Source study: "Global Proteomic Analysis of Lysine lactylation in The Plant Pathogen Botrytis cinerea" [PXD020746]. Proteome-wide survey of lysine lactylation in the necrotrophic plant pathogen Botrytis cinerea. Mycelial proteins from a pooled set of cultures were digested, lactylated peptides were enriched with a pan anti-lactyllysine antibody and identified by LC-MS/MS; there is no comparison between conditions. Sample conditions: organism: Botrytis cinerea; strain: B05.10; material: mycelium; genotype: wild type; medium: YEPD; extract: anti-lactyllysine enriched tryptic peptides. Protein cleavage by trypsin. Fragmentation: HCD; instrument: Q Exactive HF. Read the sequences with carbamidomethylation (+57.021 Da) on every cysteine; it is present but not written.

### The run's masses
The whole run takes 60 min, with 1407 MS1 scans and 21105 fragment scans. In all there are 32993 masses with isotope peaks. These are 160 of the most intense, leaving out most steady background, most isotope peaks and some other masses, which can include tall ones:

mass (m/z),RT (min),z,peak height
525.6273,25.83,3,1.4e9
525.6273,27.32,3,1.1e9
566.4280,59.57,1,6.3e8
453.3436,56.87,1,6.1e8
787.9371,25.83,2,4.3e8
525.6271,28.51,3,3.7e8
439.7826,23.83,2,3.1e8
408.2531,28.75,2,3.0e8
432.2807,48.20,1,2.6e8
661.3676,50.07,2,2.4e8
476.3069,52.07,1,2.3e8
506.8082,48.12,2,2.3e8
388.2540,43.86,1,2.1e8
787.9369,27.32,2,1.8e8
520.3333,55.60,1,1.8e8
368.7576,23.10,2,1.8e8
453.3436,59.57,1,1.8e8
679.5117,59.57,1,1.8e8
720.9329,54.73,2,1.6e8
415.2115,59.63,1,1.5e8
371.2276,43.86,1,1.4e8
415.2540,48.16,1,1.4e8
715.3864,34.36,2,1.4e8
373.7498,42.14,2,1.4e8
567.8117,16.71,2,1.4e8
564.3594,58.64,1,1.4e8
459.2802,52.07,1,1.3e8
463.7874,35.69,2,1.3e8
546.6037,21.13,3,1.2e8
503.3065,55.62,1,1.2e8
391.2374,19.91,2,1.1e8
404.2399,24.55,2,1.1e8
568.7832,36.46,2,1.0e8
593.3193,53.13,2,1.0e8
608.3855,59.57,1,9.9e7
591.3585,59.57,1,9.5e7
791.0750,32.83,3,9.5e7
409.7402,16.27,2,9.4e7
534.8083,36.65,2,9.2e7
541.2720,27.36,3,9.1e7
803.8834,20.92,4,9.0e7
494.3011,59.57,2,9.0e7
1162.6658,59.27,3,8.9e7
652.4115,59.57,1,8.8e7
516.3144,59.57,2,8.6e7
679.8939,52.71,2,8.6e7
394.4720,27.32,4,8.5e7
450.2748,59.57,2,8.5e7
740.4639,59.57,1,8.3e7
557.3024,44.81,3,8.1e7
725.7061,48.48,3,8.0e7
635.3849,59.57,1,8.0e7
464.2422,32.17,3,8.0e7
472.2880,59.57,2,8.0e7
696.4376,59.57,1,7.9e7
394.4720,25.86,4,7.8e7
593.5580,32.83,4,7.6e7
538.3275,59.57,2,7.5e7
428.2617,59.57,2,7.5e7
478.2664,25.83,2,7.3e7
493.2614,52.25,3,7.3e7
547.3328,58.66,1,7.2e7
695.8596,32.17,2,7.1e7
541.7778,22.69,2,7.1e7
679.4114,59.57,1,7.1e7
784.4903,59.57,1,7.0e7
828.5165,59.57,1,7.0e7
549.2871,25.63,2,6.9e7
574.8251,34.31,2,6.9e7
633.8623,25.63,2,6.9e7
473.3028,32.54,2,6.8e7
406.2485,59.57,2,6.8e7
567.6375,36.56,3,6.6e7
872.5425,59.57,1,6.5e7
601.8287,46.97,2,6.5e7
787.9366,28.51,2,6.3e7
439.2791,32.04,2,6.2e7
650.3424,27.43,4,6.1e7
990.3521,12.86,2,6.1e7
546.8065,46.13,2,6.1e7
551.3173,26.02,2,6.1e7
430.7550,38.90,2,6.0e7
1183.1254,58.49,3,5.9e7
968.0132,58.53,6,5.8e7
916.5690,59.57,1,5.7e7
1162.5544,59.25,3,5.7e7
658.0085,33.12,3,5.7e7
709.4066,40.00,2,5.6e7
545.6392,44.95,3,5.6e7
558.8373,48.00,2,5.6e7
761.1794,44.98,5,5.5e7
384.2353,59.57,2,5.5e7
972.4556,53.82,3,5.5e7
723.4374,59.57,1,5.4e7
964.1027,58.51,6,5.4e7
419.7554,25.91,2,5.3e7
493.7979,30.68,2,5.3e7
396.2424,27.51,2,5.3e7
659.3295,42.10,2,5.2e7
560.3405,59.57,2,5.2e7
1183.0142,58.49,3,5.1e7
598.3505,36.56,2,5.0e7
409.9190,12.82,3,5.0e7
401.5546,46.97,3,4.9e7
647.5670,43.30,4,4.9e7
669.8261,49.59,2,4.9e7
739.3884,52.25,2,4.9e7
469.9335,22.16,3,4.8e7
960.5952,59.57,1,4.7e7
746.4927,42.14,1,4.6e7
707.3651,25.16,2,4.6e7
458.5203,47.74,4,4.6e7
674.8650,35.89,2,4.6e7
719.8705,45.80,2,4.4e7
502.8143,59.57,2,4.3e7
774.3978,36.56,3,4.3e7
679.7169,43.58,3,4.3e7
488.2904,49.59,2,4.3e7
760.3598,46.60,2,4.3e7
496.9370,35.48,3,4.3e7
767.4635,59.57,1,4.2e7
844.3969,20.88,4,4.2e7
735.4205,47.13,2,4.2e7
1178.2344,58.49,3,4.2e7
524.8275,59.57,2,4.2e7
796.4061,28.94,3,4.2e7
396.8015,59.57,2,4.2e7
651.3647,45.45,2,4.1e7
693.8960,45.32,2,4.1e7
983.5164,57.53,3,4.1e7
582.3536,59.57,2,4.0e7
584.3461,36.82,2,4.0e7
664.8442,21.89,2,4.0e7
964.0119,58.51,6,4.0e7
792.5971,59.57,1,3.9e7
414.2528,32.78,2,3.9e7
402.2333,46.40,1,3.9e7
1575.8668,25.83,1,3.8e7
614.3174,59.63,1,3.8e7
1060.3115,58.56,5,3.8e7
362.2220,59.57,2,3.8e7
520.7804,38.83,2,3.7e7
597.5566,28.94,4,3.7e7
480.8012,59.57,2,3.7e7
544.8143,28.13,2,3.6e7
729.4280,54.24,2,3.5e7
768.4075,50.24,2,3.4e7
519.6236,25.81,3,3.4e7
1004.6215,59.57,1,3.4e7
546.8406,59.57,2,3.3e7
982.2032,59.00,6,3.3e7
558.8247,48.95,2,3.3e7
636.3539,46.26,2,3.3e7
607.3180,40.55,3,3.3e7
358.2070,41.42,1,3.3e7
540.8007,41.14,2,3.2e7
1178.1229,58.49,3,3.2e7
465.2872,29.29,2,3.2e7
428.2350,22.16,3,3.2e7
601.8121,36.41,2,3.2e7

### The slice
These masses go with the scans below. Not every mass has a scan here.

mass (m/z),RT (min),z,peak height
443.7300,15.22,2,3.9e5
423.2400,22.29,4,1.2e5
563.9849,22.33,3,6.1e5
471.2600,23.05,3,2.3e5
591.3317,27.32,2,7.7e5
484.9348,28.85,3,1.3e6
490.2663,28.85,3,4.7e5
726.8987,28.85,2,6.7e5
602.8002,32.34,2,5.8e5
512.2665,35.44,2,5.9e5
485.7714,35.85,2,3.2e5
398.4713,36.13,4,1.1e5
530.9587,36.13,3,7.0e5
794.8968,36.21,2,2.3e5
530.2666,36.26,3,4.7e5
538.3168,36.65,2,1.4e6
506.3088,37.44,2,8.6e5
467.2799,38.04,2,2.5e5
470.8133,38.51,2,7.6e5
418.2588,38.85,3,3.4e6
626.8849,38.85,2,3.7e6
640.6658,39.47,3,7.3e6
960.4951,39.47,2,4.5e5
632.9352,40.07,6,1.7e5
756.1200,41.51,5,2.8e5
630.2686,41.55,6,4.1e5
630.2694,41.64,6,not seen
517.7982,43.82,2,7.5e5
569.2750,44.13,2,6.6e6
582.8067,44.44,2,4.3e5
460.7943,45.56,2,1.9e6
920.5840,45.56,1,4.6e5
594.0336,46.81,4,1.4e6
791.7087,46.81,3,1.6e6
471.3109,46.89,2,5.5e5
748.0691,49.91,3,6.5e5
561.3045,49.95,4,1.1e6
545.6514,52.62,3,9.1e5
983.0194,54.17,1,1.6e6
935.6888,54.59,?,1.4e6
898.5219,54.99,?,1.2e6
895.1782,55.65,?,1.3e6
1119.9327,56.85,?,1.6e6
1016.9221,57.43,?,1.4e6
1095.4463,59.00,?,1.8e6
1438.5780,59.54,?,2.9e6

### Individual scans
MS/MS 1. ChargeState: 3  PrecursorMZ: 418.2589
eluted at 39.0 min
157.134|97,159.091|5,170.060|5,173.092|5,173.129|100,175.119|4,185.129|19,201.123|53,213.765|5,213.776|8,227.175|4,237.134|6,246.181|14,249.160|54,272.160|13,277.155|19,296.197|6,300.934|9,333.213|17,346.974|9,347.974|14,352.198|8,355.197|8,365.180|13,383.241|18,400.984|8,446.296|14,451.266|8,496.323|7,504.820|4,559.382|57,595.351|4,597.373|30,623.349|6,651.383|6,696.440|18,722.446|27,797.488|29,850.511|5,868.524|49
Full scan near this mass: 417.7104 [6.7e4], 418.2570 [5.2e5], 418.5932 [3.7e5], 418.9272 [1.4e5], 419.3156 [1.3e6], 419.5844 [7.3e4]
Peptide call: AISLATVTLHVK (0.99)
Fragment matches:
157.134	a2
868.524	y8
597.373	y5
797.488	y7
185.129	b2
383.241	y3
696.440	y6
246.181	y2
272.160	b3
451.266	int VTLH
352.198	int TLH
496.323	y4
850.511	y8-18

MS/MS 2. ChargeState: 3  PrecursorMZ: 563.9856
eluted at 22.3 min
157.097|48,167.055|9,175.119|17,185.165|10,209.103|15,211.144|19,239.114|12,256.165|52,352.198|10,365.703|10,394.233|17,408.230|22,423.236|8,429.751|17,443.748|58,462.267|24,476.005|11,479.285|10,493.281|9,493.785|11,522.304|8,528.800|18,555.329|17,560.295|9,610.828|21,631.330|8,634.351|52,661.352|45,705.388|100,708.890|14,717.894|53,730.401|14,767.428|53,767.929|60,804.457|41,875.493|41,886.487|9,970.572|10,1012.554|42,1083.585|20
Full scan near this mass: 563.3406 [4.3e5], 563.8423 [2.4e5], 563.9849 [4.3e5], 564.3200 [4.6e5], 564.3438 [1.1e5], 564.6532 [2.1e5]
Peptide call: GVVLTHAHAVAATSISR (0.99)
Fragment matches:
705.388	y7
767.929	y15(2+) M+1
443.748	b9(2+)
767.428	y15(2+)
717.894	y14(2+)
256.165	b3
634.351	y6
157.097	b2
661.352	y13(2+)
1012.554	y10
804.457	y8
875.493	y9
462.267	y4
408.230	b8(2+)
610.828	y12(2+)
1083.585	y11
528.800	b11(2+)
175.119	y1
209.103	int HA
708.890	y14-18(2+)
239.114	int TH
493.785	b10(2+) M+1
352.198	int LTH
886.487	b9
493.281	b10(2+)
423.236	int LTHA

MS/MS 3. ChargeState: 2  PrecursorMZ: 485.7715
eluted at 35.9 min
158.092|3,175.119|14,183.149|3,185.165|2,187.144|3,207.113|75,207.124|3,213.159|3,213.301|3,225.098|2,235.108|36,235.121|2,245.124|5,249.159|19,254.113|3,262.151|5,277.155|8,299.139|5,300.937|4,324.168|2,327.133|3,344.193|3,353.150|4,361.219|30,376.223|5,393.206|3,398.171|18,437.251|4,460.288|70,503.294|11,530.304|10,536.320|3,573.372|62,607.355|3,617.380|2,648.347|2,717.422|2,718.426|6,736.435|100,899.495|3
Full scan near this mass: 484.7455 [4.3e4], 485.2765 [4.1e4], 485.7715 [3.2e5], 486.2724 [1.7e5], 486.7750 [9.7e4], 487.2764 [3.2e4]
Peptide call: AYYLVVSR (0.99)
Fragment matches:
736.435	y6
207.113	a2
460.288	y4
573.372	y5
235.108	b2
361.219	y3
249.159	int YL-28
398.171	b3
175.119	y1
277.155	int YL
718.426	y6-18
299.139	int YY-28
245.124	y2-17
262.151	y2
376.223	int YLV
327.133	int YY
899.495	y7
344.193	y3-17
213.159	int LV
158.092	y1-17
185.165	int LV-28

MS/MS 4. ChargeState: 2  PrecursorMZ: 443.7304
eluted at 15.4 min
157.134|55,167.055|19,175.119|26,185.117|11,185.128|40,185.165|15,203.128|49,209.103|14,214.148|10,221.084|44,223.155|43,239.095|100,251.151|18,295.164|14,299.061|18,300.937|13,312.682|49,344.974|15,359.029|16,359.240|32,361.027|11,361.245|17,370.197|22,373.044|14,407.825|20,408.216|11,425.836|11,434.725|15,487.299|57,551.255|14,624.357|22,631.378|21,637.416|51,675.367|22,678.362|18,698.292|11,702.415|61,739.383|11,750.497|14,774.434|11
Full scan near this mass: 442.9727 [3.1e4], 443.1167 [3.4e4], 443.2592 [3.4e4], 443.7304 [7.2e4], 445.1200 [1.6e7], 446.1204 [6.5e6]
Peptide call: FDHQALR (0.98)
Fragment matches:
487.299	y4
312.682	y5(2+)
359.240	y3
175.119	y1
370.197	y6(2+)
624.357	y5
434.725	prec-18(2+)
739.383	y6

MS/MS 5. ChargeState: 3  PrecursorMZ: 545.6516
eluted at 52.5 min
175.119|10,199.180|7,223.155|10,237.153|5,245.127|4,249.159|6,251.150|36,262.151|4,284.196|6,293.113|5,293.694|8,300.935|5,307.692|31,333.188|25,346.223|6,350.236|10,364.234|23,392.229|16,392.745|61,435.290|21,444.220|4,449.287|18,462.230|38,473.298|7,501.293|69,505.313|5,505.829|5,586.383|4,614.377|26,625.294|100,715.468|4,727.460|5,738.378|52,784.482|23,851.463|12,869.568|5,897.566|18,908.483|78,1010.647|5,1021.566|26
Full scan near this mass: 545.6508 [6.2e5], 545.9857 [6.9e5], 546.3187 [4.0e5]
Peptide call: HLIHLLGLLYEASR (0.99)
Fragment matches:
625.294	y5
908.483	y8
501.293	b4
392.745	b7(2+)
738.378	y6
462.230	y4
251.150	b2
307.692	b5(2+)
614.377	b5
1021.566	y9
333.188	y3
364.234	b3
784.482	b7
449.287	b8(2+)
897.566	b8
851.463	y7
223.155	a2
175.119	y1
473.298	a4
284.196	int LLG
346.223	b3-18
727.460	b6
505.829	b9(2+)
1010.647	b9
869.568	a8
293.113	int YE
586.383	a5
245.127	y2-17
444.220	y4-18
262.151	y2

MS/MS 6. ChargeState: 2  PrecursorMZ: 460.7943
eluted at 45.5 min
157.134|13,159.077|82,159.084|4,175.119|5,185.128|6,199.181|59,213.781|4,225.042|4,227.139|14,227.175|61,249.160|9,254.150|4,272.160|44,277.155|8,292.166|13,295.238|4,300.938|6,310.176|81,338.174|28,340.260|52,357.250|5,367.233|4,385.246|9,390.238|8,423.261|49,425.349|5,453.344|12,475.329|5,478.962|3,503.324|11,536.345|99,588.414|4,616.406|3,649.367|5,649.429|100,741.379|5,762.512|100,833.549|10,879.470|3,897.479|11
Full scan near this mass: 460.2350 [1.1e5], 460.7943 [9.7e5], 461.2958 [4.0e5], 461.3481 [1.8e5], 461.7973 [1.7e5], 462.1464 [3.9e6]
Peptide call: SALILLYK (0.99)
Fragment matches:
649.429	y5
762.512	y6
536.345	y4
159.077	b2
310.176	y2
227.175	int LI
199.181	int LI-28
340.260	int LIL
423.261	y3
272.160	b3
157.134	int AL-28
292.166	y2-18
453.344	int LILL
503.324	int ILLY
833.549	y7
249.160	int LY-28
385.246	b4
390.238	int LLY
277.155	int LY
185.128	int AL
357.250	a4
367.233	b4-18
254.150	b3-18

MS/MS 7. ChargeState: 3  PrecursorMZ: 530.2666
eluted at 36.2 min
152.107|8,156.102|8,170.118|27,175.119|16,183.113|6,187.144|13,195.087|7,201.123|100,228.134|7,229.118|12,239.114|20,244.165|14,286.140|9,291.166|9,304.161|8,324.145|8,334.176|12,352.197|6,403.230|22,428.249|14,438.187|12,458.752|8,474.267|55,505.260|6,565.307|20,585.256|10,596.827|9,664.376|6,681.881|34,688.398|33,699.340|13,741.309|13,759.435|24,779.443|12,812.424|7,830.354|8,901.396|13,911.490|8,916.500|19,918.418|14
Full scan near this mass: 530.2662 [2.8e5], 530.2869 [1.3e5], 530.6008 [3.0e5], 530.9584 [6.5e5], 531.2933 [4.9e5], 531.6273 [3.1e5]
Peptide call: HWNFSSAAK(hib)AVER (0.90)
Fragment matches:
474.267	y4
688.398	y5
759.435	y6
403.230	y3
175.119	y1
428.249	int AAK(hib)A
741.309	b6-18
901.396	b8
438.187	b3
585.256	b4
324.145	b2
304.161	y2
830.354	b7

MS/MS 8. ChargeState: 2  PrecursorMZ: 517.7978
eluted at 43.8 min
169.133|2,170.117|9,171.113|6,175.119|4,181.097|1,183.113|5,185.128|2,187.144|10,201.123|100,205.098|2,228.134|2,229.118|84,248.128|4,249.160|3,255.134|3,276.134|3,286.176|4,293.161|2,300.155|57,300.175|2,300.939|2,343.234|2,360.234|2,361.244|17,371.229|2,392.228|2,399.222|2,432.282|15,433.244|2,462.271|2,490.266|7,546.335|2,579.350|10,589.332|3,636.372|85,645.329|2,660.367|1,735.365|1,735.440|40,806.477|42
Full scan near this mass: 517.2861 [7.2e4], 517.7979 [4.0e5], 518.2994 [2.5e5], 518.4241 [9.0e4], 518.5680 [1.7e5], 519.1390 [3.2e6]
Peptide call: DLAVGFAK(hib)K (0.85); alternatively DLAVGFAKK(hib) (0.05)
Positional isomers that this scan does not fully resolve.
Fragment matches for the leading candidate:
201.123	a2
636.372	y5
229.118	b2
300.155	b3
806.477	y7
735.440	y6
361.244	y2
432.282	y3
579.350	y4
490.266	int GFAK(hib)
171.113	int AV
286.176	int AK(hib)
276.134	int GFA
433.244	int FAK(hib)
399.222	b4
228.134	int AVG
343.234	y2-18
205.098	int GF
185.128	int LA
371.229	a4

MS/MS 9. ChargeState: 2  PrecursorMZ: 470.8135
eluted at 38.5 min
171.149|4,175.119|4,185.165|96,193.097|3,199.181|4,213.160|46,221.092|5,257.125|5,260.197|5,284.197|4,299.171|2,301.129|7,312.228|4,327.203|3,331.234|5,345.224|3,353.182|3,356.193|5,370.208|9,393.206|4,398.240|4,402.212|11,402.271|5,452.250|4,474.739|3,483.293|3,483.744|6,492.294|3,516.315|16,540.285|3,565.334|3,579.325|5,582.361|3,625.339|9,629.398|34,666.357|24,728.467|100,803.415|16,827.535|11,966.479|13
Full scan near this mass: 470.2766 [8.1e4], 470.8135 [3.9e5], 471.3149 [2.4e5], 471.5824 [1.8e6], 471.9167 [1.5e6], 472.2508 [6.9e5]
Peptide call: LVVLNAAIK (0.99)
Fragment matches:
728.467	y7
185.165	a2
213.160	b2
629.398	y6
516.315	y5
827.535	y8
370.208	int LNAA
257.125	int NAA
402.271	y4
260.197	y2
331.234	y3
312.228	b3
398.240	int VLNA
327.203	int VLN
299.171	int LNA
Probably co-isolated: YGLIYHSSFIGR, 3+, precursor 471.58. Ions: y1 175.119, b2 221.092, y3 345.224, y4 492.294, y5 579.325, y6 666.357, y7 803.415, y8 966.479

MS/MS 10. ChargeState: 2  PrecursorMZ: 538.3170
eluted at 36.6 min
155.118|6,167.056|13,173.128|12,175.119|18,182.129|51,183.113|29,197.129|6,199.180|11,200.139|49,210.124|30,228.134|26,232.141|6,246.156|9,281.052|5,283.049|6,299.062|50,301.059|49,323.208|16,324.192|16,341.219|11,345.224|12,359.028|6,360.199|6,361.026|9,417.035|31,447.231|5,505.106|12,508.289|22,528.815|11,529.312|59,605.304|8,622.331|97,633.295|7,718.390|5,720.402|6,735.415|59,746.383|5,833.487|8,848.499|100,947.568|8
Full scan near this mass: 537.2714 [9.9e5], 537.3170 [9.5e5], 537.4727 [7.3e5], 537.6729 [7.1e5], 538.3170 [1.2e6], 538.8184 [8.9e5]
Peptide call: QVLINYVAR (0.99)
Fragment matches:
848.499	y7
622.331	y5
529.312	prec-18(2+)
735.415	y6
200.139	a2
210.124	b2-18
228.134	b2
508.289	y4
175.119	y1
323.208	b3-18
324.192	b3-17
345.224	y3
341.219	b3
246.156	y2
947.568	y8
605.304	y5-17
718.390	y6-17

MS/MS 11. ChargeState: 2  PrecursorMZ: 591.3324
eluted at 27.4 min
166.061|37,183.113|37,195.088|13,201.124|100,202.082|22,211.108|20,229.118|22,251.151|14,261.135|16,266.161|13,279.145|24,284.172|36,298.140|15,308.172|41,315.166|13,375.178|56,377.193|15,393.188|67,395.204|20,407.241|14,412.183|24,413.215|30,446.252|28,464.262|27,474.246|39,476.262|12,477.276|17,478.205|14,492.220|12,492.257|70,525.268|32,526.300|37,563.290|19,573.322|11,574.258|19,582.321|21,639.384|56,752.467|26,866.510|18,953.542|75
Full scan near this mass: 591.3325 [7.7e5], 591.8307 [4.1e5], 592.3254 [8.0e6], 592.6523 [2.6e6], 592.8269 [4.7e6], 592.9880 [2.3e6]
Peptide call: EVSNLLIEHK (0.99)
Fragment matches:
201.124	a2
953.542	y8
639.384	y5
526.300	y4
284.172	y2
525.268	b5-18
413.215	y3
752.467	y6
412.183	b4-18
229.118	b2
202.082	int SN
582.321	prec-18(2+)
395.204	y3-18
211.108	b2-18
866.510	y7
477.276	y8(2+)
298.140	b3-18
266.161	y2-18
315.166	int SNL

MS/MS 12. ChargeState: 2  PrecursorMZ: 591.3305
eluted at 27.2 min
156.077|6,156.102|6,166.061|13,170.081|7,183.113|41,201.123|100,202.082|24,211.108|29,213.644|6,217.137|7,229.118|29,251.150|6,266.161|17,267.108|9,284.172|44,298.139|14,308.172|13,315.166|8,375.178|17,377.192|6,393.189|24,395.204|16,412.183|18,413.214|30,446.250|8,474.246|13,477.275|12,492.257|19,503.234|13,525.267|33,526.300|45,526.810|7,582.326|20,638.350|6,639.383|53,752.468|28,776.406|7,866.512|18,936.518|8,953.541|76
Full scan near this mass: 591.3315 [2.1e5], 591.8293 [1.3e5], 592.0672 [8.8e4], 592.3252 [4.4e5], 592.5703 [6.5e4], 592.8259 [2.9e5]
Same precursor as scan 11 and at about the same time. The peaks in common include that scan's y2, y3, y4, y5, y6, y7, y8 and y8(2+).
Peptide call: EVSNLLIEHK (0.99)
Fragment matches:
201.123	a2
953.541	y8
639.383	y5
526.300	y4
284.172	y2
525.267	b5-18
413.214	y3
211.108	b2-18
229.118	b2
752.468	y6
202.082	int SN
582.326	prec-18(2+)
866.512	y7
412.183	b4-18
266.161	y2-18
395.204	y3-18
298.139	b3-18
477.275	y8(2+)
267.108	int EH
936.518	y8-17
315.166	int SNL
526.810	y9(2+)
638.350	b6-18

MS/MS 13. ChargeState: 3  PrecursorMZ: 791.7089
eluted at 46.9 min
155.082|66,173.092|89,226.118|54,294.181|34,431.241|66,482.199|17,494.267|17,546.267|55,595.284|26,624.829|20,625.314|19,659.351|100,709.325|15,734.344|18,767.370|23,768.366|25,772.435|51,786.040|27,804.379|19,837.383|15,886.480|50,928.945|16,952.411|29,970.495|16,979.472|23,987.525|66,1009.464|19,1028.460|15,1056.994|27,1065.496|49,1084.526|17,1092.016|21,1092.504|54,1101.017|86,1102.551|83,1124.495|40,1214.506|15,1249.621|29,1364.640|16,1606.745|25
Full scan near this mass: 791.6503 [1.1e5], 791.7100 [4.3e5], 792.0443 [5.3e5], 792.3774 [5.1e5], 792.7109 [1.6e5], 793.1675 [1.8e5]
Peptide call: ATAGDTHLGGQDFDTNLLDHFK (0.99)
Fragment matches:
659.351	y5
173.092	b2
1101.017	y20(2+)
1102.551	y9
431.241	y3
155.082	b2-18
987.525	y8
546.267	y4
226.118	b3-18
1092.504	y20-17(2+)
772.435	y6
886.480	y7
1065.496	y19(2+)
1124.495	b12
294.181	y2
1249.621	y10
786.040	prec-17(3+)
1056.994	y19-17(2+)
1606.745	y14
979.472	y17(2+)
767.370	b8
1092.016	y20-18(2+)
625.314	y10(2+)
1009.464	b11
734.344	y20(3+)
494.267	y8(2+)
970.495	y8-17
1364.640	y11
928.945	y16(2+)

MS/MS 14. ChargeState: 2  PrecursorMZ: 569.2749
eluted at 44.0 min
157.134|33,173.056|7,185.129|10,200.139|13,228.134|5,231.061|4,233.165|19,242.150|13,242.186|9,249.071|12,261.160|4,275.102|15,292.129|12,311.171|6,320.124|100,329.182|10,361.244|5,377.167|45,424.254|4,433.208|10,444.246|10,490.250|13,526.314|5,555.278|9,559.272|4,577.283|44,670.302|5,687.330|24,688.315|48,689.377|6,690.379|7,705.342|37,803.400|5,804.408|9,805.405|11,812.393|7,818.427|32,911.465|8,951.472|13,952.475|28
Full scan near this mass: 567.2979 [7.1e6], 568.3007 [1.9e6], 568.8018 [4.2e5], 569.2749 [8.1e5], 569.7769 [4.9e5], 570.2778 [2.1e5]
Peptide call: unknown

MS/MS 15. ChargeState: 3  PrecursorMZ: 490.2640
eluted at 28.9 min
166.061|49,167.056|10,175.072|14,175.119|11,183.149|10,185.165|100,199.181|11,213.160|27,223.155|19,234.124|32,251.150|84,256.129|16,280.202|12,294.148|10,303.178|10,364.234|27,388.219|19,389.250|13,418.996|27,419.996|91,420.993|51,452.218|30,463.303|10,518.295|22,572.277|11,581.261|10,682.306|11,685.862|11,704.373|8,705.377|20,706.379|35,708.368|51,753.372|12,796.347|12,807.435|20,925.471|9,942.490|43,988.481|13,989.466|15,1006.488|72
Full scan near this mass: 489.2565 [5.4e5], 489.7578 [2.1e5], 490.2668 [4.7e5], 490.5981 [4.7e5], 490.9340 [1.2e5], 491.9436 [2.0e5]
Peptide call: VIIHPLNTESAM(ox)K (0.99)
Fragment matches:
185.165	a2
1006.488	y9
942.490	y9-64
452.218	y4
213.160	b2
364.234	int IIH
388.219	y4-64
989.466	y9-17
988.481	y9-18
796.347	y7
682.306	y6
572.277	y10(2+)
463.303	b4
581.261	y5
294.148	y2

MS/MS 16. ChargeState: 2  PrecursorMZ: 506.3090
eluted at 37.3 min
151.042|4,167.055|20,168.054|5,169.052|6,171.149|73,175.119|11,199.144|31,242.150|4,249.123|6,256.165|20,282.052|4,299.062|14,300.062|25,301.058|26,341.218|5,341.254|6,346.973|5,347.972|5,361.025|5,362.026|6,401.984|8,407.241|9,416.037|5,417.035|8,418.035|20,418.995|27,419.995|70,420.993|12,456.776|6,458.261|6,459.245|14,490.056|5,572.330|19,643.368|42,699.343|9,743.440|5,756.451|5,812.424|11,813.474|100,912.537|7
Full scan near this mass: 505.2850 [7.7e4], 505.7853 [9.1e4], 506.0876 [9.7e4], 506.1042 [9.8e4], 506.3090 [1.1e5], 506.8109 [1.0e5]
Peptide call: VVGLAIFHR (0.99)
Fragment matches:
813.474	y7
171.149	a2
643.368	y5
199.144	b2
256.165	b3
572.330	y4
459.245	y3
175.119	y1
407.241	y7(2+)
912.537	y8
456.776	y8(2+)
756.451	y6
341.218	int VGLA
242.150	int GLA

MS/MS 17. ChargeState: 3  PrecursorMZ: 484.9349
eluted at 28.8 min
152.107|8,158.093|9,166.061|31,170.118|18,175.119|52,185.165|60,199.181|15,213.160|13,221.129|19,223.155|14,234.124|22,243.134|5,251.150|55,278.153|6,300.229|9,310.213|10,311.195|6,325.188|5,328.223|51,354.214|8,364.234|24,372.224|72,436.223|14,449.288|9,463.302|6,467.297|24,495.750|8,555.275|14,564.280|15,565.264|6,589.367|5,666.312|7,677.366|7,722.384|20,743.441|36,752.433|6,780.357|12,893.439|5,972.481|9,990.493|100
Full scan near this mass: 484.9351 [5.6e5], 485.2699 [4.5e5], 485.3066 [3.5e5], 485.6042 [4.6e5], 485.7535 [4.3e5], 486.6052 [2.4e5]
Compared with scan 15, this peptide measures about 15.99 Da lighter. The peaks in common include that scan's b2 and b4. Moved by the same mass: scan 15's y2 to 278.153, y4 to 436.223, y5 to 565.264, y6 to 666.312, y7 to 780.357.
Peptide call: VIIHPLNTESAMK (0.99)
Fragment matches:
990.493	y9
185.165	a2
251.150	int IH
364.234	int IIH
564.280	y10(2+)
223.155	int IH-28
436.223	y4
555.275	y10-18(2+)
213.160	b2
780.357	y7
972.481	y9-18
495.750	y9(2+)
666.312	y6
677.366	y12(2+)
565.264	y5
278.153	y2
463.302	b4
325.188	int PLN
893.439	y8

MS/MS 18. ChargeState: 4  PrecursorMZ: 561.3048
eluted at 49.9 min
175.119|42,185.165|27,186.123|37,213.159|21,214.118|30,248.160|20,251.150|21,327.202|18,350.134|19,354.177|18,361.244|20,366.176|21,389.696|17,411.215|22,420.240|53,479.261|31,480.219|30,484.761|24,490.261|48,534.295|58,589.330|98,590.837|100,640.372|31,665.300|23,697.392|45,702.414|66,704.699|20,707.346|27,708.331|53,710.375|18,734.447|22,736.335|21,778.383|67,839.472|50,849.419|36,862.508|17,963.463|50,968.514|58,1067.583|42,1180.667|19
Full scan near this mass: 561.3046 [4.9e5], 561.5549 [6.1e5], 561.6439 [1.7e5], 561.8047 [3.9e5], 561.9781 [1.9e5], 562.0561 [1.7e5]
Peptide call: INDHINAANVLVEHIVSIDR (0.99)
Fragment matches:
590.837	y10(2+)
589.330	y5
778.383	b7
702.414	y6
968.514	y8
534.295	y9(2+)
420.240	y7(2+)
839.472	y7
963.463	b9
490.261	y4
697.392	y12(2+)
1067.583	y9
175.119	y1
186.123	int NV-28
849.419	b8
479.261	int LVEH
640.372	y11(2+)
214.118	int NV
480.219	b4
185.165	int VL-28
707.346	b6
484.761	y8(2+)
213.159	int VL
251.150	int HI
366.176	int DHI
1180.667	y10
327.202	int NVL
354.177	b6(2+)
710.375	y19(3+)
389.696	b7(2+)

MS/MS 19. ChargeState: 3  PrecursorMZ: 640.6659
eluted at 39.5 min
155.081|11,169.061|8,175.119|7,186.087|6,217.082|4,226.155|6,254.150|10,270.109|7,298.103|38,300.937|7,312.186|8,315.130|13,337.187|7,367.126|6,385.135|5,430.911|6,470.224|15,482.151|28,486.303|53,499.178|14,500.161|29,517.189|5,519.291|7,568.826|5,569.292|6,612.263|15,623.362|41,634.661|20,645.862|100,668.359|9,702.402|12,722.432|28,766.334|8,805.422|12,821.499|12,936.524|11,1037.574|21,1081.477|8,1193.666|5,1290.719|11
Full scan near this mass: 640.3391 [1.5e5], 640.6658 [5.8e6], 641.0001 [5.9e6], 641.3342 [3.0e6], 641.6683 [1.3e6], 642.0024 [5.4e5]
Peptide call: QGESDIPGVTDVVHPK(hib)R (0.90)
Fragment matches:
645.862	y11(2+)
486.303	y3
623.362	y4
298.103	b3-17
500.161	b5-17
722.432	y5
1037.574	y8
634.661	prec-18(3+)
612.263	b6-18
470.224	int PGVTD
499.178	b5-18
315.130	b3
821.499	y6
702.402	y12(2+)
1290.719	y11
936.524	y7
155.081	int PG
254.150	int PGV
169.061	b2-17
312.186	y4(2+)
766.334	b8-18
1081.477	b11-18
519.291	y8(2+)
175.119	y1
569.292	int PGVTDV
186.087	b2
1193.666	y10
385.135	b4-17
517.189	b5
568.826	y9(2+)
217.082	int ES

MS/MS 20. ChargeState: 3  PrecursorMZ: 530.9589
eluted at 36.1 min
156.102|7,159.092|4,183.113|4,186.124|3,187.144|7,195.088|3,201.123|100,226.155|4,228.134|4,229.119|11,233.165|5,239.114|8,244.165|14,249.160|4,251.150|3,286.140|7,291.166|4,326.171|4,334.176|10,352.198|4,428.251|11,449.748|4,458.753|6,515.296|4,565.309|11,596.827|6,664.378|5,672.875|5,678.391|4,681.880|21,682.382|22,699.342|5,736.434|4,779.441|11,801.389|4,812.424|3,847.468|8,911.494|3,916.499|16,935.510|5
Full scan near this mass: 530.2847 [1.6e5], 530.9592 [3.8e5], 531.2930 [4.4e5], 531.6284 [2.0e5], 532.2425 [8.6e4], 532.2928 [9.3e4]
Peptide call: DIGIYIHTLHPSPK (0.99)
Fragment matches:
201.123	a2
682.382	y12(2+) M+1
681.880	y12(2+)
916.499	y8
244.165	y2
565.309	y5
229.119	b2
779.441	y7
428.251	y4
334.176	int GIY
239.114	int HT
286.140	b3
458.753	y8(2+)
596.827	y10(2+)
672.875	y12-18(2+)
449.748	y8-18(2+)
678.391	y6
352.198	int IHT
515.296	y9(2+)
226.155	y2-18
251.150	int IH
812.424	b7

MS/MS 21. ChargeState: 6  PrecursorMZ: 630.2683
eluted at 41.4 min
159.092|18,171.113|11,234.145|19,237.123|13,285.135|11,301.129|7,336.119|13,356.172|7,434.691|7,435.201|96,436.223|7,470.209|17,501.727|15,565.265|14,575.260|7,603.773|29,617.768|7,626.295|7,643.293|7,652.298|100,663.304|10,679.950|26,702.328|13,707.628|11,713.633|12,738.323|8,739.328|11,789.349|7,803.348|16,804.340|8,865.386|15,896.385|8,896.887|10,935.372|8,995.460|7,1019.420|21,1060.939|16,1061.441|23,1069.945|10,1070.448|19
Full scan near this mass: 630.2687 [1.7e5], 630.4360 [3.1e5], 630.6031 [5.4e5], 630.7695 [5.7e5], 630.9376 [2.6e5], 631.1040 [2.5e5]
Peptide call: AVFHYHSNYDSFHWMDTYGDPGFHYHEAMSK (0.99)
Fragment matches:
652.298	y11(2+)
435.201	y11(3+)
603.773	y10(2+)
679.950	b16(3+)
1061.441	b17-17(2+)
1019.420	b16(2+)
1070.448	b17(2+) M+1
234.145	y2
159.092	immonium W
470.209	b8-17(2+)
803.348	b13(2+)
1060.939	b17-18(2+)
865.386	y7
501.727	y8(2+)
565.265	y5
336.119	int YGD
702.328	y6
713.633	b17(3+)
285.135	int FH
739.328	int PGFHYH
171.113	b2
1069.945	b17(2+)
896.887	b14(2+) M+1
896.385	b14(2+)
738.323	y13(2+)
643.293	y11-18(2+)
301.129	int HY
617.768	b10(2+)
575.260	y9(2+)
436.223	y4

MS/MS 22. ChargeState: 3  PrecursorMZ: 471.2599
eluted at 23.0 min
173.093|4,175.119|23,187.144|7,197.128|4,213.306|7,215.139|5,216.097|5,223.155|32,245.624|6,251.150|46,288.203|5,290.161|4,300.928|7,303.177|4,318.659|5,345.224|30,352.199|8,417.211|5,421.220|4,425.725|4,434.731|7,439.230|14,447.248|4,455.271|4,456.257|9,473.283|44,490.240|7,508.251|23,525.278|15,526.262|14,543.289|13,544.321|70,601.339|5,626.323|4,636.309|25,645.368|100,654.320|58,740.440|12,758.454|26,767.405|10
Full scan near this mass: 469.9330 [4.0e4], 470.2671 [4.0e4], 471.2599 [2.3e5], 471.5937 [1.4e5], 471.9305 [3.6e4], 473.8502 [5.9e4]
Peptide call: HITSSQLTAQGLR (0.99)
Fragment matches:
645.368	y6
544.321	y5
654.320	b6
251.150	b2
473.283	y4
223.155	a2
345.224	y3
758.454	y7
636.309	b6-18
175.119	y1
508.251	b5-18
525.278	b10-18(2+)
439.230	b4
526.262	b5
740.440	y7-18
767.405	b7
456.257	y4-17
352.199	b3
187.144	int IT-28
434.731	b8(2+)
318.659	b6-18(2+)
215.139	int IT
288.203	y2
216.097	int SQ
197.128	int IT-18
425.725	b8-18(2+)
626.323	a6
421.220	b4-18
173.093	int TA
455.271	y4-18

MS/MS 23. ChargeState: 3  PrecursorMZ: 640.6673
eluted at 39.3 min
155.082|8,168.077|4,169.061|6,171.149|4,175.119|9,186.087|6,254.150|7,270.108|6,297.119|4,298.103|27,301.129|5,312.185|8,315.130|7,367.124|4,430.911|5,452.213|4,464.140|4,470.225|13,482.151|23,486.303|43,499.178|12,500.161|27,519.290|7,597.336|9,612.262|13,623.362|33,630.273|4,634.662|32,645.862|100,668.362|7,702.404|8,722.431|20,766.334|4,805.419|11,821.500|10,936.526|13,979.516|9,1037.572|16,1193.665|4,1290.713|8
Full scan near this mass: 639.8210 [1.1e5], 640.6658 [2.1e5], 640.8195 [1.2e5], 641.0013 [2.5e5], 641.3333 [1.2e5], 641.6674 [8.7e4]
The same precursor as scan 19 and at about the same time. Shared peaks include that scan's y6, y7, y8, y8(2+), y10, y11, y11(2+) and y12(2+).
Peptide call: QGESDIPGVTDVVHPK(hib)R (0.90)
Fragment matches:
645.862	y11(2+)
486.303	y3
623.362	y4
634.662	prec-18(3+)
298.103	b3-17
500.161	b5-17
722.431	y5
1037.572	y8
612.262	b6-18
470.225	int PGVTD
936.526	y7
499.178	b5-18
821.500	y6
597.336	y10(2+)
175.119	y1
702.404	y12(2+)
312.185	y4(2+)
1290.713	y11
155.082	int PG
519.290	y8(2+)
315.130	b3
254.150	int PGV
186.087	b2
169.061	b2-17
630.273	b6
1193.665	y10
766.334	b8-18
168.077	b2-18
297.119	b3-18

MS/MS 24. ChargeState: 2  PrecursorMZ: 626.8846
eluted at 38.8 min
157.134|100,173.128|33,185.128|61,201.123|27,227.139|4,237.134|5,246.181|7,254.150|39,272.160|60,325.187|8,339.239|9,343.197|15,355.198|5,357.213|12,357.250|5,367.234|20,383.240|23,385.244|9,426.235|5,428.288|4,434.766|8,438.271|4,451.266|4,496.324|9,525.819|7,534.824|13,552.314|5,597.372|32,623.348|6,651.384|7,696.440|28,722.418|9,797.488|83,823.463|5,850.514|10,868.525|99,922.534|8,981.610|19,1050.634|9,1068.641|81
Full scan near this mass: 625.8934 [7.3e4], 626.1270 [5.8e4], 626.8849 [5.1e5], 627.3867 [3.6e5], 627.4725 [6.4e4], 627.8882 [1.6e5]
The same neutral mass as scan 1, at another charge and at about the same time. The peaks in common include scan 1's b3, y2, y3, y4, y5, y6, y7 and y8.
Peptide call: AISLATVTLHVK (0.99)
Fragment matches:
157.134	a2
868.525	y8
797.488	y7
1068.641	y10
185.128	b2
272.160	b3
254.150	b3-18
173.128	int IS-28
597.372	y5
696.440	y6
201.123	int IS
383.240	y3
367.234	b4-18
981.610	y9
534.824	y10(2+)
850.514	y8-18
496.324	y4
1050.634	y10-18
385.244	b4
434.766	y8(2+)
525.819	y10-18(2+)
246.181	y2
237.134	int HV
357.250	a4
451.266	int VTLH
438.271	b5-18

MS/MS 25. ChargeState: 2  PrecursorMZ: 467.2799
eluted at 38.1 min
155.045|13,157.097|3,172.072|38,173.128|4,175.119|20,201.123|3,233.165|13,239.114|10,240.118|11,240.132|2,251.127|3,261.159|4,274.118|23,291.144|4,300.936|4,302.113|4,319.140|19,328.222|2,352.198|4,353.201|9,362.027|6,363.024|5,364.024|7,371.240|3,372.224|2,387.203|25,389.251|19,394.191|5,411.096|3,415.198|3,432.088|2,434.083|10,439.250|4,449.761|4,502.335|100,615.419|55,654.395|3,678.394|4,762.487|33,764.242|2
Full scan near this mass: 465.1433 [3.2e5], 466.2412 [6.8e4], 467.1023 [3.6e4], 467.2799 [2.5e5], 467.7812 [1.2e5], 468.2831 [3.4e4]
Peptide call: GNFLLK(hib)R (0.90)
Fragment matches:
502.335	y3
615.419	y4
172.072	b2
762.487	y5
175.119	y1
389.251	y2
319.140	b3
233.165	int FL-28
155.045	b2-17
261.159	int FL
302.113	b3-17
291.144	a3
371.240	y2-18
415.198	b4-17
372.224	y2-17
328.222	int LK(hib)

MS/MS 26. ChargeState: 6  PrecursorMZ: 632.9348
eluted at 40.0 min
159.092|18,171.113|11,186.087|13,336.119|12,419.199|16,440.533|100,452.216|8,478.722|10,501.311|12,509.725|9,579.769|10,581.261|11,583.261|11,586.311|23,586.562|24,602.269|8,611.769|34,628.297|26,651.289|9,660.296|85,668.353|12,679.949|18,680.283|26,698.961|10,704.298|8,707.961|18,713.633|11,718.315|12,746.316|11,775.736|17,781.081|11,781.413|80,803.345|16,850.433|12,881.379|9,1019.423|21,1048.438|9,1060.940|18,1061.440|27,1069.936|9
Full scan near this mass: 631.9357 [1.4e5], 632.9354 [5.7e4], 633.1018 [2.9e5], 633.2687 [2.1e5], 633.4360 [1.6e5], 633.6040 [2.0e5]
Compared with scan 21, the neutral mass is about 16.00 Da heavier. The peaks in common include that scan's b2, b13(2+), b16(2+), b16(3+), b17(2+) and b17(3+). Moved by the same mass, divided by the ion's charge: that scan's y4 to 452.216, y5 to 581.261, y6 to 718.315, y7 to 881.379, y8(2+) to 509.725.
Peptide call: AVFHYHSNYDSFHWMDTYGDPGFHYHEAM(ox)SK (0.90)
Fragment matches:
440.533	y11(3+)
660.296	y11(2+)
611.769	y10(2+)
1061.440	b17-17(2+)
628.297	y11-64(2+)
680.283	b16(3+) M+1
1019.423	b16(2+)
159.092	immonium W
679.949	b16(3+)
1060.940	b17-18(2+)
803.345	b13(2+)
336.119	int YGD
718.315	y6
171.113	b2
583.261	y9(2+)
746.316	y13(2+)
713.633	b17(3+)
581.261	y5
579.769	y10-64(2+)
478.722	b8(2+)
1069.936	b17(2+)
651.289	y11-18(2+)
509.725	y8(2+)
881.379	y7
452.216	y4
602.269	int PGFHY

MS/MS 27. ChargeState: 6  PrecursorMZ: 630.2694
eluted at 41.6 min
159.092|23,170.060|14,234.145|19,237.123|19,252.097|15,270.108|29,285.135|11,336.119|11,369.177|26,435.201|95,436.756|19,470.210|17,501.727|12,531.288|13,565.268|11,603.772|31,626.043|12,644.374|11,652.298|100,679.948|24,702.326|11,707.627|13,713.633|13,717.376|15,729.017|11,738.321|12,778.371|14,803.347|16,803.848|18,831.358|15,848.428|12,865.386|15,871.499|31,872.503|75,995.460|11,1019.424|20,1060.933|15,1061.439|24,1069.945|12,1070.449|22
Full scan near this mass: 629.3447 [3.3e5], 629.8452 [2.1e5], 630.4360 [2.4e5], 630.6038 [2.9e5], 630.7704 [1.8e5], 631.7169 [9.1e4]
Same precursor as scan 21 and at about the same time. Shared peaks include scan 21's y5, y6, y7, y8(2+), y10(2+), y11(2+), y11(3+) and y13(2+).
Peptide call: AVFHYHSNYDSFHWMDTYGDPGFHYHEAMSK (0.90)
Fragment matches:
652.298	y11(2+)
435.201	y11(3+)
603.772	y10(2+)
270.108	int GDP
369.177	b6-18(2+)
1061.439	b17-17(2+)
679.948	b16(3+)
159.092	immonium W
1070.449	b17(2+) M+1
1019.424	b16(2+)
234.145	y2
803.848	b13(2+) M+1
470.210	b8-17(2+)
803.347	b13(2+)
865.386	y7
1060.933	b17-18(2+)
713.633	b17(3+)
738.321	y13(2+)
501.727	y8(2+)
1069.945	b17(2+)
336.119	int YGD
565.268	y5
285.135	int FH
702.326	y6

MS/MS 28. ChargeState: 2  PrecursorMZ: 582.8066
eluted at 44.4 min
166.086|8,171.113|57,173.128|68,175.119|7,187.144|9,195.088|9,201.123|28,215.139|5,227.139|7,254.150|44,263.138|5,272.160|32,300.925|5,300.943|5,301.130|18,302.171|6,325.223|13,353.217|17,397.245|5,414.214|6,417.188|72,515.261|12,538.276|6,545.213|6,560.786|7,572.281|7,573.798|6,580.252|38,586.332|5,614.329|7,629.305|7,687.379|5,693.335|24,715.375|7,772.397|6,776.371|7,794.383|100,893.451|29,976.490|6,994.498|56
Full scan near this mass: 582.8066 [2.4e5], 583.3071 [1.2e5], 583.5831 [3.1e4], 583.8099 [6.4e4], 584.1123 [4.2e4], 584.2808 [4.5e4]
Peptide call: AVTVTLYHGGF (0.99)
Fragment matches:
794.383	y7
417.188	y4
173.128	int VT-28
171.113	b2
994.498	y9
254.150	b3-18
580.252	y5
272.160	b3
893.451	y8
201.123	int VT
693.335	y6
301.130	int YH
353.217	b4-18
515.261	int TLYH
195.088	int HG
187.144	int TL-28
166.086	y1
776.371	y7-18
302.171	int TVT
573.798	prec-18(2+)
976.490	y9-18
538.276	y10-18(2+)
414.214	int LYH
215.139	int TL

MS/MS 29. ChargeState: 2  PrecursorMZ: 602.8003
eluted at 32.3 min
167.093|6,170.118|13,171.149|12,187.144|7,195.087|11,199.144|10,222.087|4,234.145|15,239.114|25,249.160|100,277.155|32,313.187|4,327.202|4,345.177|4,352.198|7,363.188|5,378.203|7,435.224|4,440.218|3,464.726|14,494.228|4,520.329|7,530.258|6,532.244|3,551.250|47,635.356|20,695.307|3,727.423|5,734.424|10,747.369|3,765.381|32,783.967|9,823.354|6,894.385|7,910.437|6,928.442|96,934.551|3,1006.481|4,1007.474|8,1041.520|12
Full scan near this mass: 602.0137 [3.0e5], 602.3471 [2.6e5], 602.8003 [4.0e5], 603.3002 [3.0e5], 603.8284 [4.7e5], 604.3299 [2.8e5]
Peptide call: YLYK(hib)GMESK (0.90)
Fragment matches:
249.160	a2
928.442	y7
551.250	y5
277.155	b2
765.381	y6
234.145	y2
464.726	y7(2+)
1041.520	y8
378.203	int YK(hib)
910.437	y7-18
363.188	y3
345.177	y3-18
435.224	int YK(hib)G
494.228	y4
532.244	int K(hib)GME
747.369	y6-18
440.218	b3

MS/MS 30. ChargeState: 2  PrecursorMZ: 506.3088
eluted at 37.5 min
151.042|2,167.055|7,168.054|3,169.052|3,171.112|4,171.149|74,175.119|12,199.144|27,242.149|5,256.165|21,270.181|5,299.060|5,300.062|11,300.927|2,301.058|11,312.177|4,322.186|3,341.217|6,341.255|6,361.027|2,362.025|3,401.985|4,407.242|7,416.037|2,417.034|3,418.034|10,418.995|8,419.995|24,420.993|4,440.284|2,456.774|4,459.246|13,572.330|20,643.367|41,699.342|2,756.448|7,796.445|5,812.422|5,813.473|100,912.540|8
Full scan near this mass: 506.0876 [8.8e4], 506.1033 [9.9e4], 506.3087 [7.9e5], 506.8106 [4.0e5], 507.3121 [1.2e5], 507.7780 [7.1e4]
Same precursor as scan 16 and at about the same time. The peaks in common include that scan's y3, y4, y5, y6, y7, y7(2+), y8 and y8(2+).
Peptide call: VVGLAIFHR (0.99)
Fragment matches:
813.473	y7
171.149	a2
643.367	y5
199.144	b2
256.165	b3
572.330	y4
459.246	y3
175.119	y1
912.540	y8
407.242	y7(2+)
756.448	y6
341.217	int VGLA
270.181	int VGL
242.149	int GLA
796.445	y7-17
171.112	int GL
456.774	y8(2+)
312.177	y2
322.186	y5(2+)
440.284	b5

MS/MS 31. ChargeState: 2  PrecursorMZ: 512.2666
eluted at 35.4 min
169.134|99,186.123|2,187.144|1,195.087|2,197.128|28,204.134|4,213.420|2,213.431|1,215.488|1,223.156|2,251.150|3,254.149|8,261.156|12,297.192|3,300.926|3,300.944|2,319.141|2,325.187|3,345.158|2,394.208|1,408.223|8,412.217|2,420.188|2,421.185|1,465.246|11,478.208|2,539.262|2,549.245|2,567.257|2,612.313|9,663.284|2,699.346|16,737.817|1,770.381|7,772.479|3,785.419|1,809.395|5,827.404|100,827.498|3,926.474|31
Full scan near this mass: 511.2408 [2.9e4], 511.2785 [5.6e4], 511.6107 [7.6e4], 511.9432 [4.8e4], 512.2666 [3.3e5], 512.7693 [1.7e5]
Peptide call: PVGASFGFGGK (0.99)
Fragment matches:
827.404	y9
169.134	a2
926.474	y10
197.128	b2
699.346	y7
261.156	y3
465.246	y5
612.313	y6
254.149	b3
408.223	y4
770.381	y8
809.395	y9-18
204.134	y2
325.187	b4
297.192	a4
186.123	y2-18
319.141	int GFGG
412.217	b5
394.208	b5-18

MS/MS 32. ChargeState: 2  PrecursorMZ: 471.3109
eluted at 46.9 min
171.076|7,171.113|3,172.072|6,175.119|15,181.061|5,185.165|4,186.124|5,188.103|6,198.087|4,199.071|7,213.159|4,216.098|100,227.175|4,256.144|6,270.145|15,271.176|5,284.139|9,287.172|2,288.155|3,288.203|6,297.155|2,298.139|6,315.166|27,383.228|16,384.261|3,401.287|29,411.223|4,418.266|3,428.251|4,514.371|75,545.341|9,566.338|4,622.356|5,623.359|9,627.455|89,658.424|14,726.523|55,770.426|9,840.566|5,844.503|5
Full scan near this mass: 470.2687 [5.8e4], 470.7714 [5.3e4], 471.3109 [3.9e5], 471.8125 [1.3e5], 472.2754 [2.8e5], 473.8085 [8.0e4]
Peptide call: TNVLIILR (0.99)
Fragment matches:
216.098	b2
627.455	y5
514.371	y4
726.523	y6
401.287	y3
315.166	b3
175.119	y1
199.071	b2-17
188.103	a2
298.139	b3-17
288.203	y2
271.176	y2-17
840.566	y7
428.251	b4
411.223	b4-17
185.165	int VL-28
227.175	int LI
198.087	b2-18
213.159	int VL
384.261	y3-17
287.172	a3
297.155	b3-18

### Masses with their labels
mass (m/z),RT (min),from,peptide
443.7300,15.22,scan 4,FDHQALR
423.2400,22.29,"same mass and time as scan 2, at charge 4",GVVLTHAHAVAATSISR
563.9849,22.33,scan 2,GVVLTHAHAVAATSISR
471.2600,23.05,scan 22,HITSSQLTAQGLR
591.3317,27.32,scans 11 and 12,EVSNLLIEHK
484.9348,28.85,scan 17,VIIHPLNTESAMK
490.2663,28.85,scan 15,VIIHPLNTESAM(ox)K
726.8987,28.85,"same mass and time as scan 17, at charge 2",VIIHPLNTESAMK
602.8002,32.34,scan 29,YLYK(hib)GMESK
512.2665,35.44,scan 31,PVGASFGFGGK
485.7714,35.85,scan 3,AYYLVVSR
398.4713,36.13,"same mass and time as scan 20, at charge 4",DIGIYIHTLHPSPK
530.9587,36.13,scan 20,DIGIYIHTLHPSPK
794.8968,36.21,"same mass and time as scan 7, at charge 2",HWNFSSAAK(hib)AVER
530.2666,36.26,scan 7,HWNFSSAAK(hib)AVER
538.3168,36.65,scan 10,QVLINYVAR
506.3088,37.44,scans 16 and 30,VVGLAIFHR
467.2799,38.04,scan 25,GNFLLK(hib)R
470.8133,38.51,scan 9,LVVLNAAIK
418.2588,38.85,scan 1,AISLATVTLHVK
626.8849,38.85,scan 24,AISLATVTLHVK
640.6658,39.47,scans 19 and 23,QGESDIPGVTDVVHPK(hib)R
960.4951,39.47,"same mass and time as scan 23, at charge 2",QGESDIPGVTDVVHPK(hib)R
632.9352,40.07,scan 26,AVFHYHSNYDSFHWMDTYGDPGFHYHEAM(ox)SK
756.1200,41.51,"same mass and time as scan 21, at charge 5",AVFHYHSNYDSFHWMDTYGDPGFHYHEAMSK
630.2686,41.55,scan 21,AVFHYHSNYDSFHWMDTYGDPGFHYHEAMSK
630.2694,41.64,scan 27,AVFHYHSNYDSFHWMDTYGDPGFHYHEAMSK
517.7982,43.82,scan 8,DLAVGFAK(hib)K (site uncertain)
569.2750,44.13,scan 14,unassigned
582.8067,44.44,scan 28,AVTVTLYHGGF
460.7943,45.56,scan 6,SALILLYK
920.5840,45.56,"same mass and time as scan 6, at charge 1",SALILLYK
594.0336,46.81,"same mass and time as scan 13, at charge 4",ATAGDTHLGGQDFDTNLLDHFK
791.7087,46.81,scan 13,ATAGDTHLGGQDFDTNLLDHFK
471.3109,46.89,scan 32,TNVLIILR
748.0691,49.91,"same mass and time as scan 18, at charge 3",INDHINAANVLVEHIVSIDR
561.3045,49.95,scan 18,INDHINAANVLVEHIVSIDR
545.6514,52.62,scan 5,HLIHLLGLLYEASR
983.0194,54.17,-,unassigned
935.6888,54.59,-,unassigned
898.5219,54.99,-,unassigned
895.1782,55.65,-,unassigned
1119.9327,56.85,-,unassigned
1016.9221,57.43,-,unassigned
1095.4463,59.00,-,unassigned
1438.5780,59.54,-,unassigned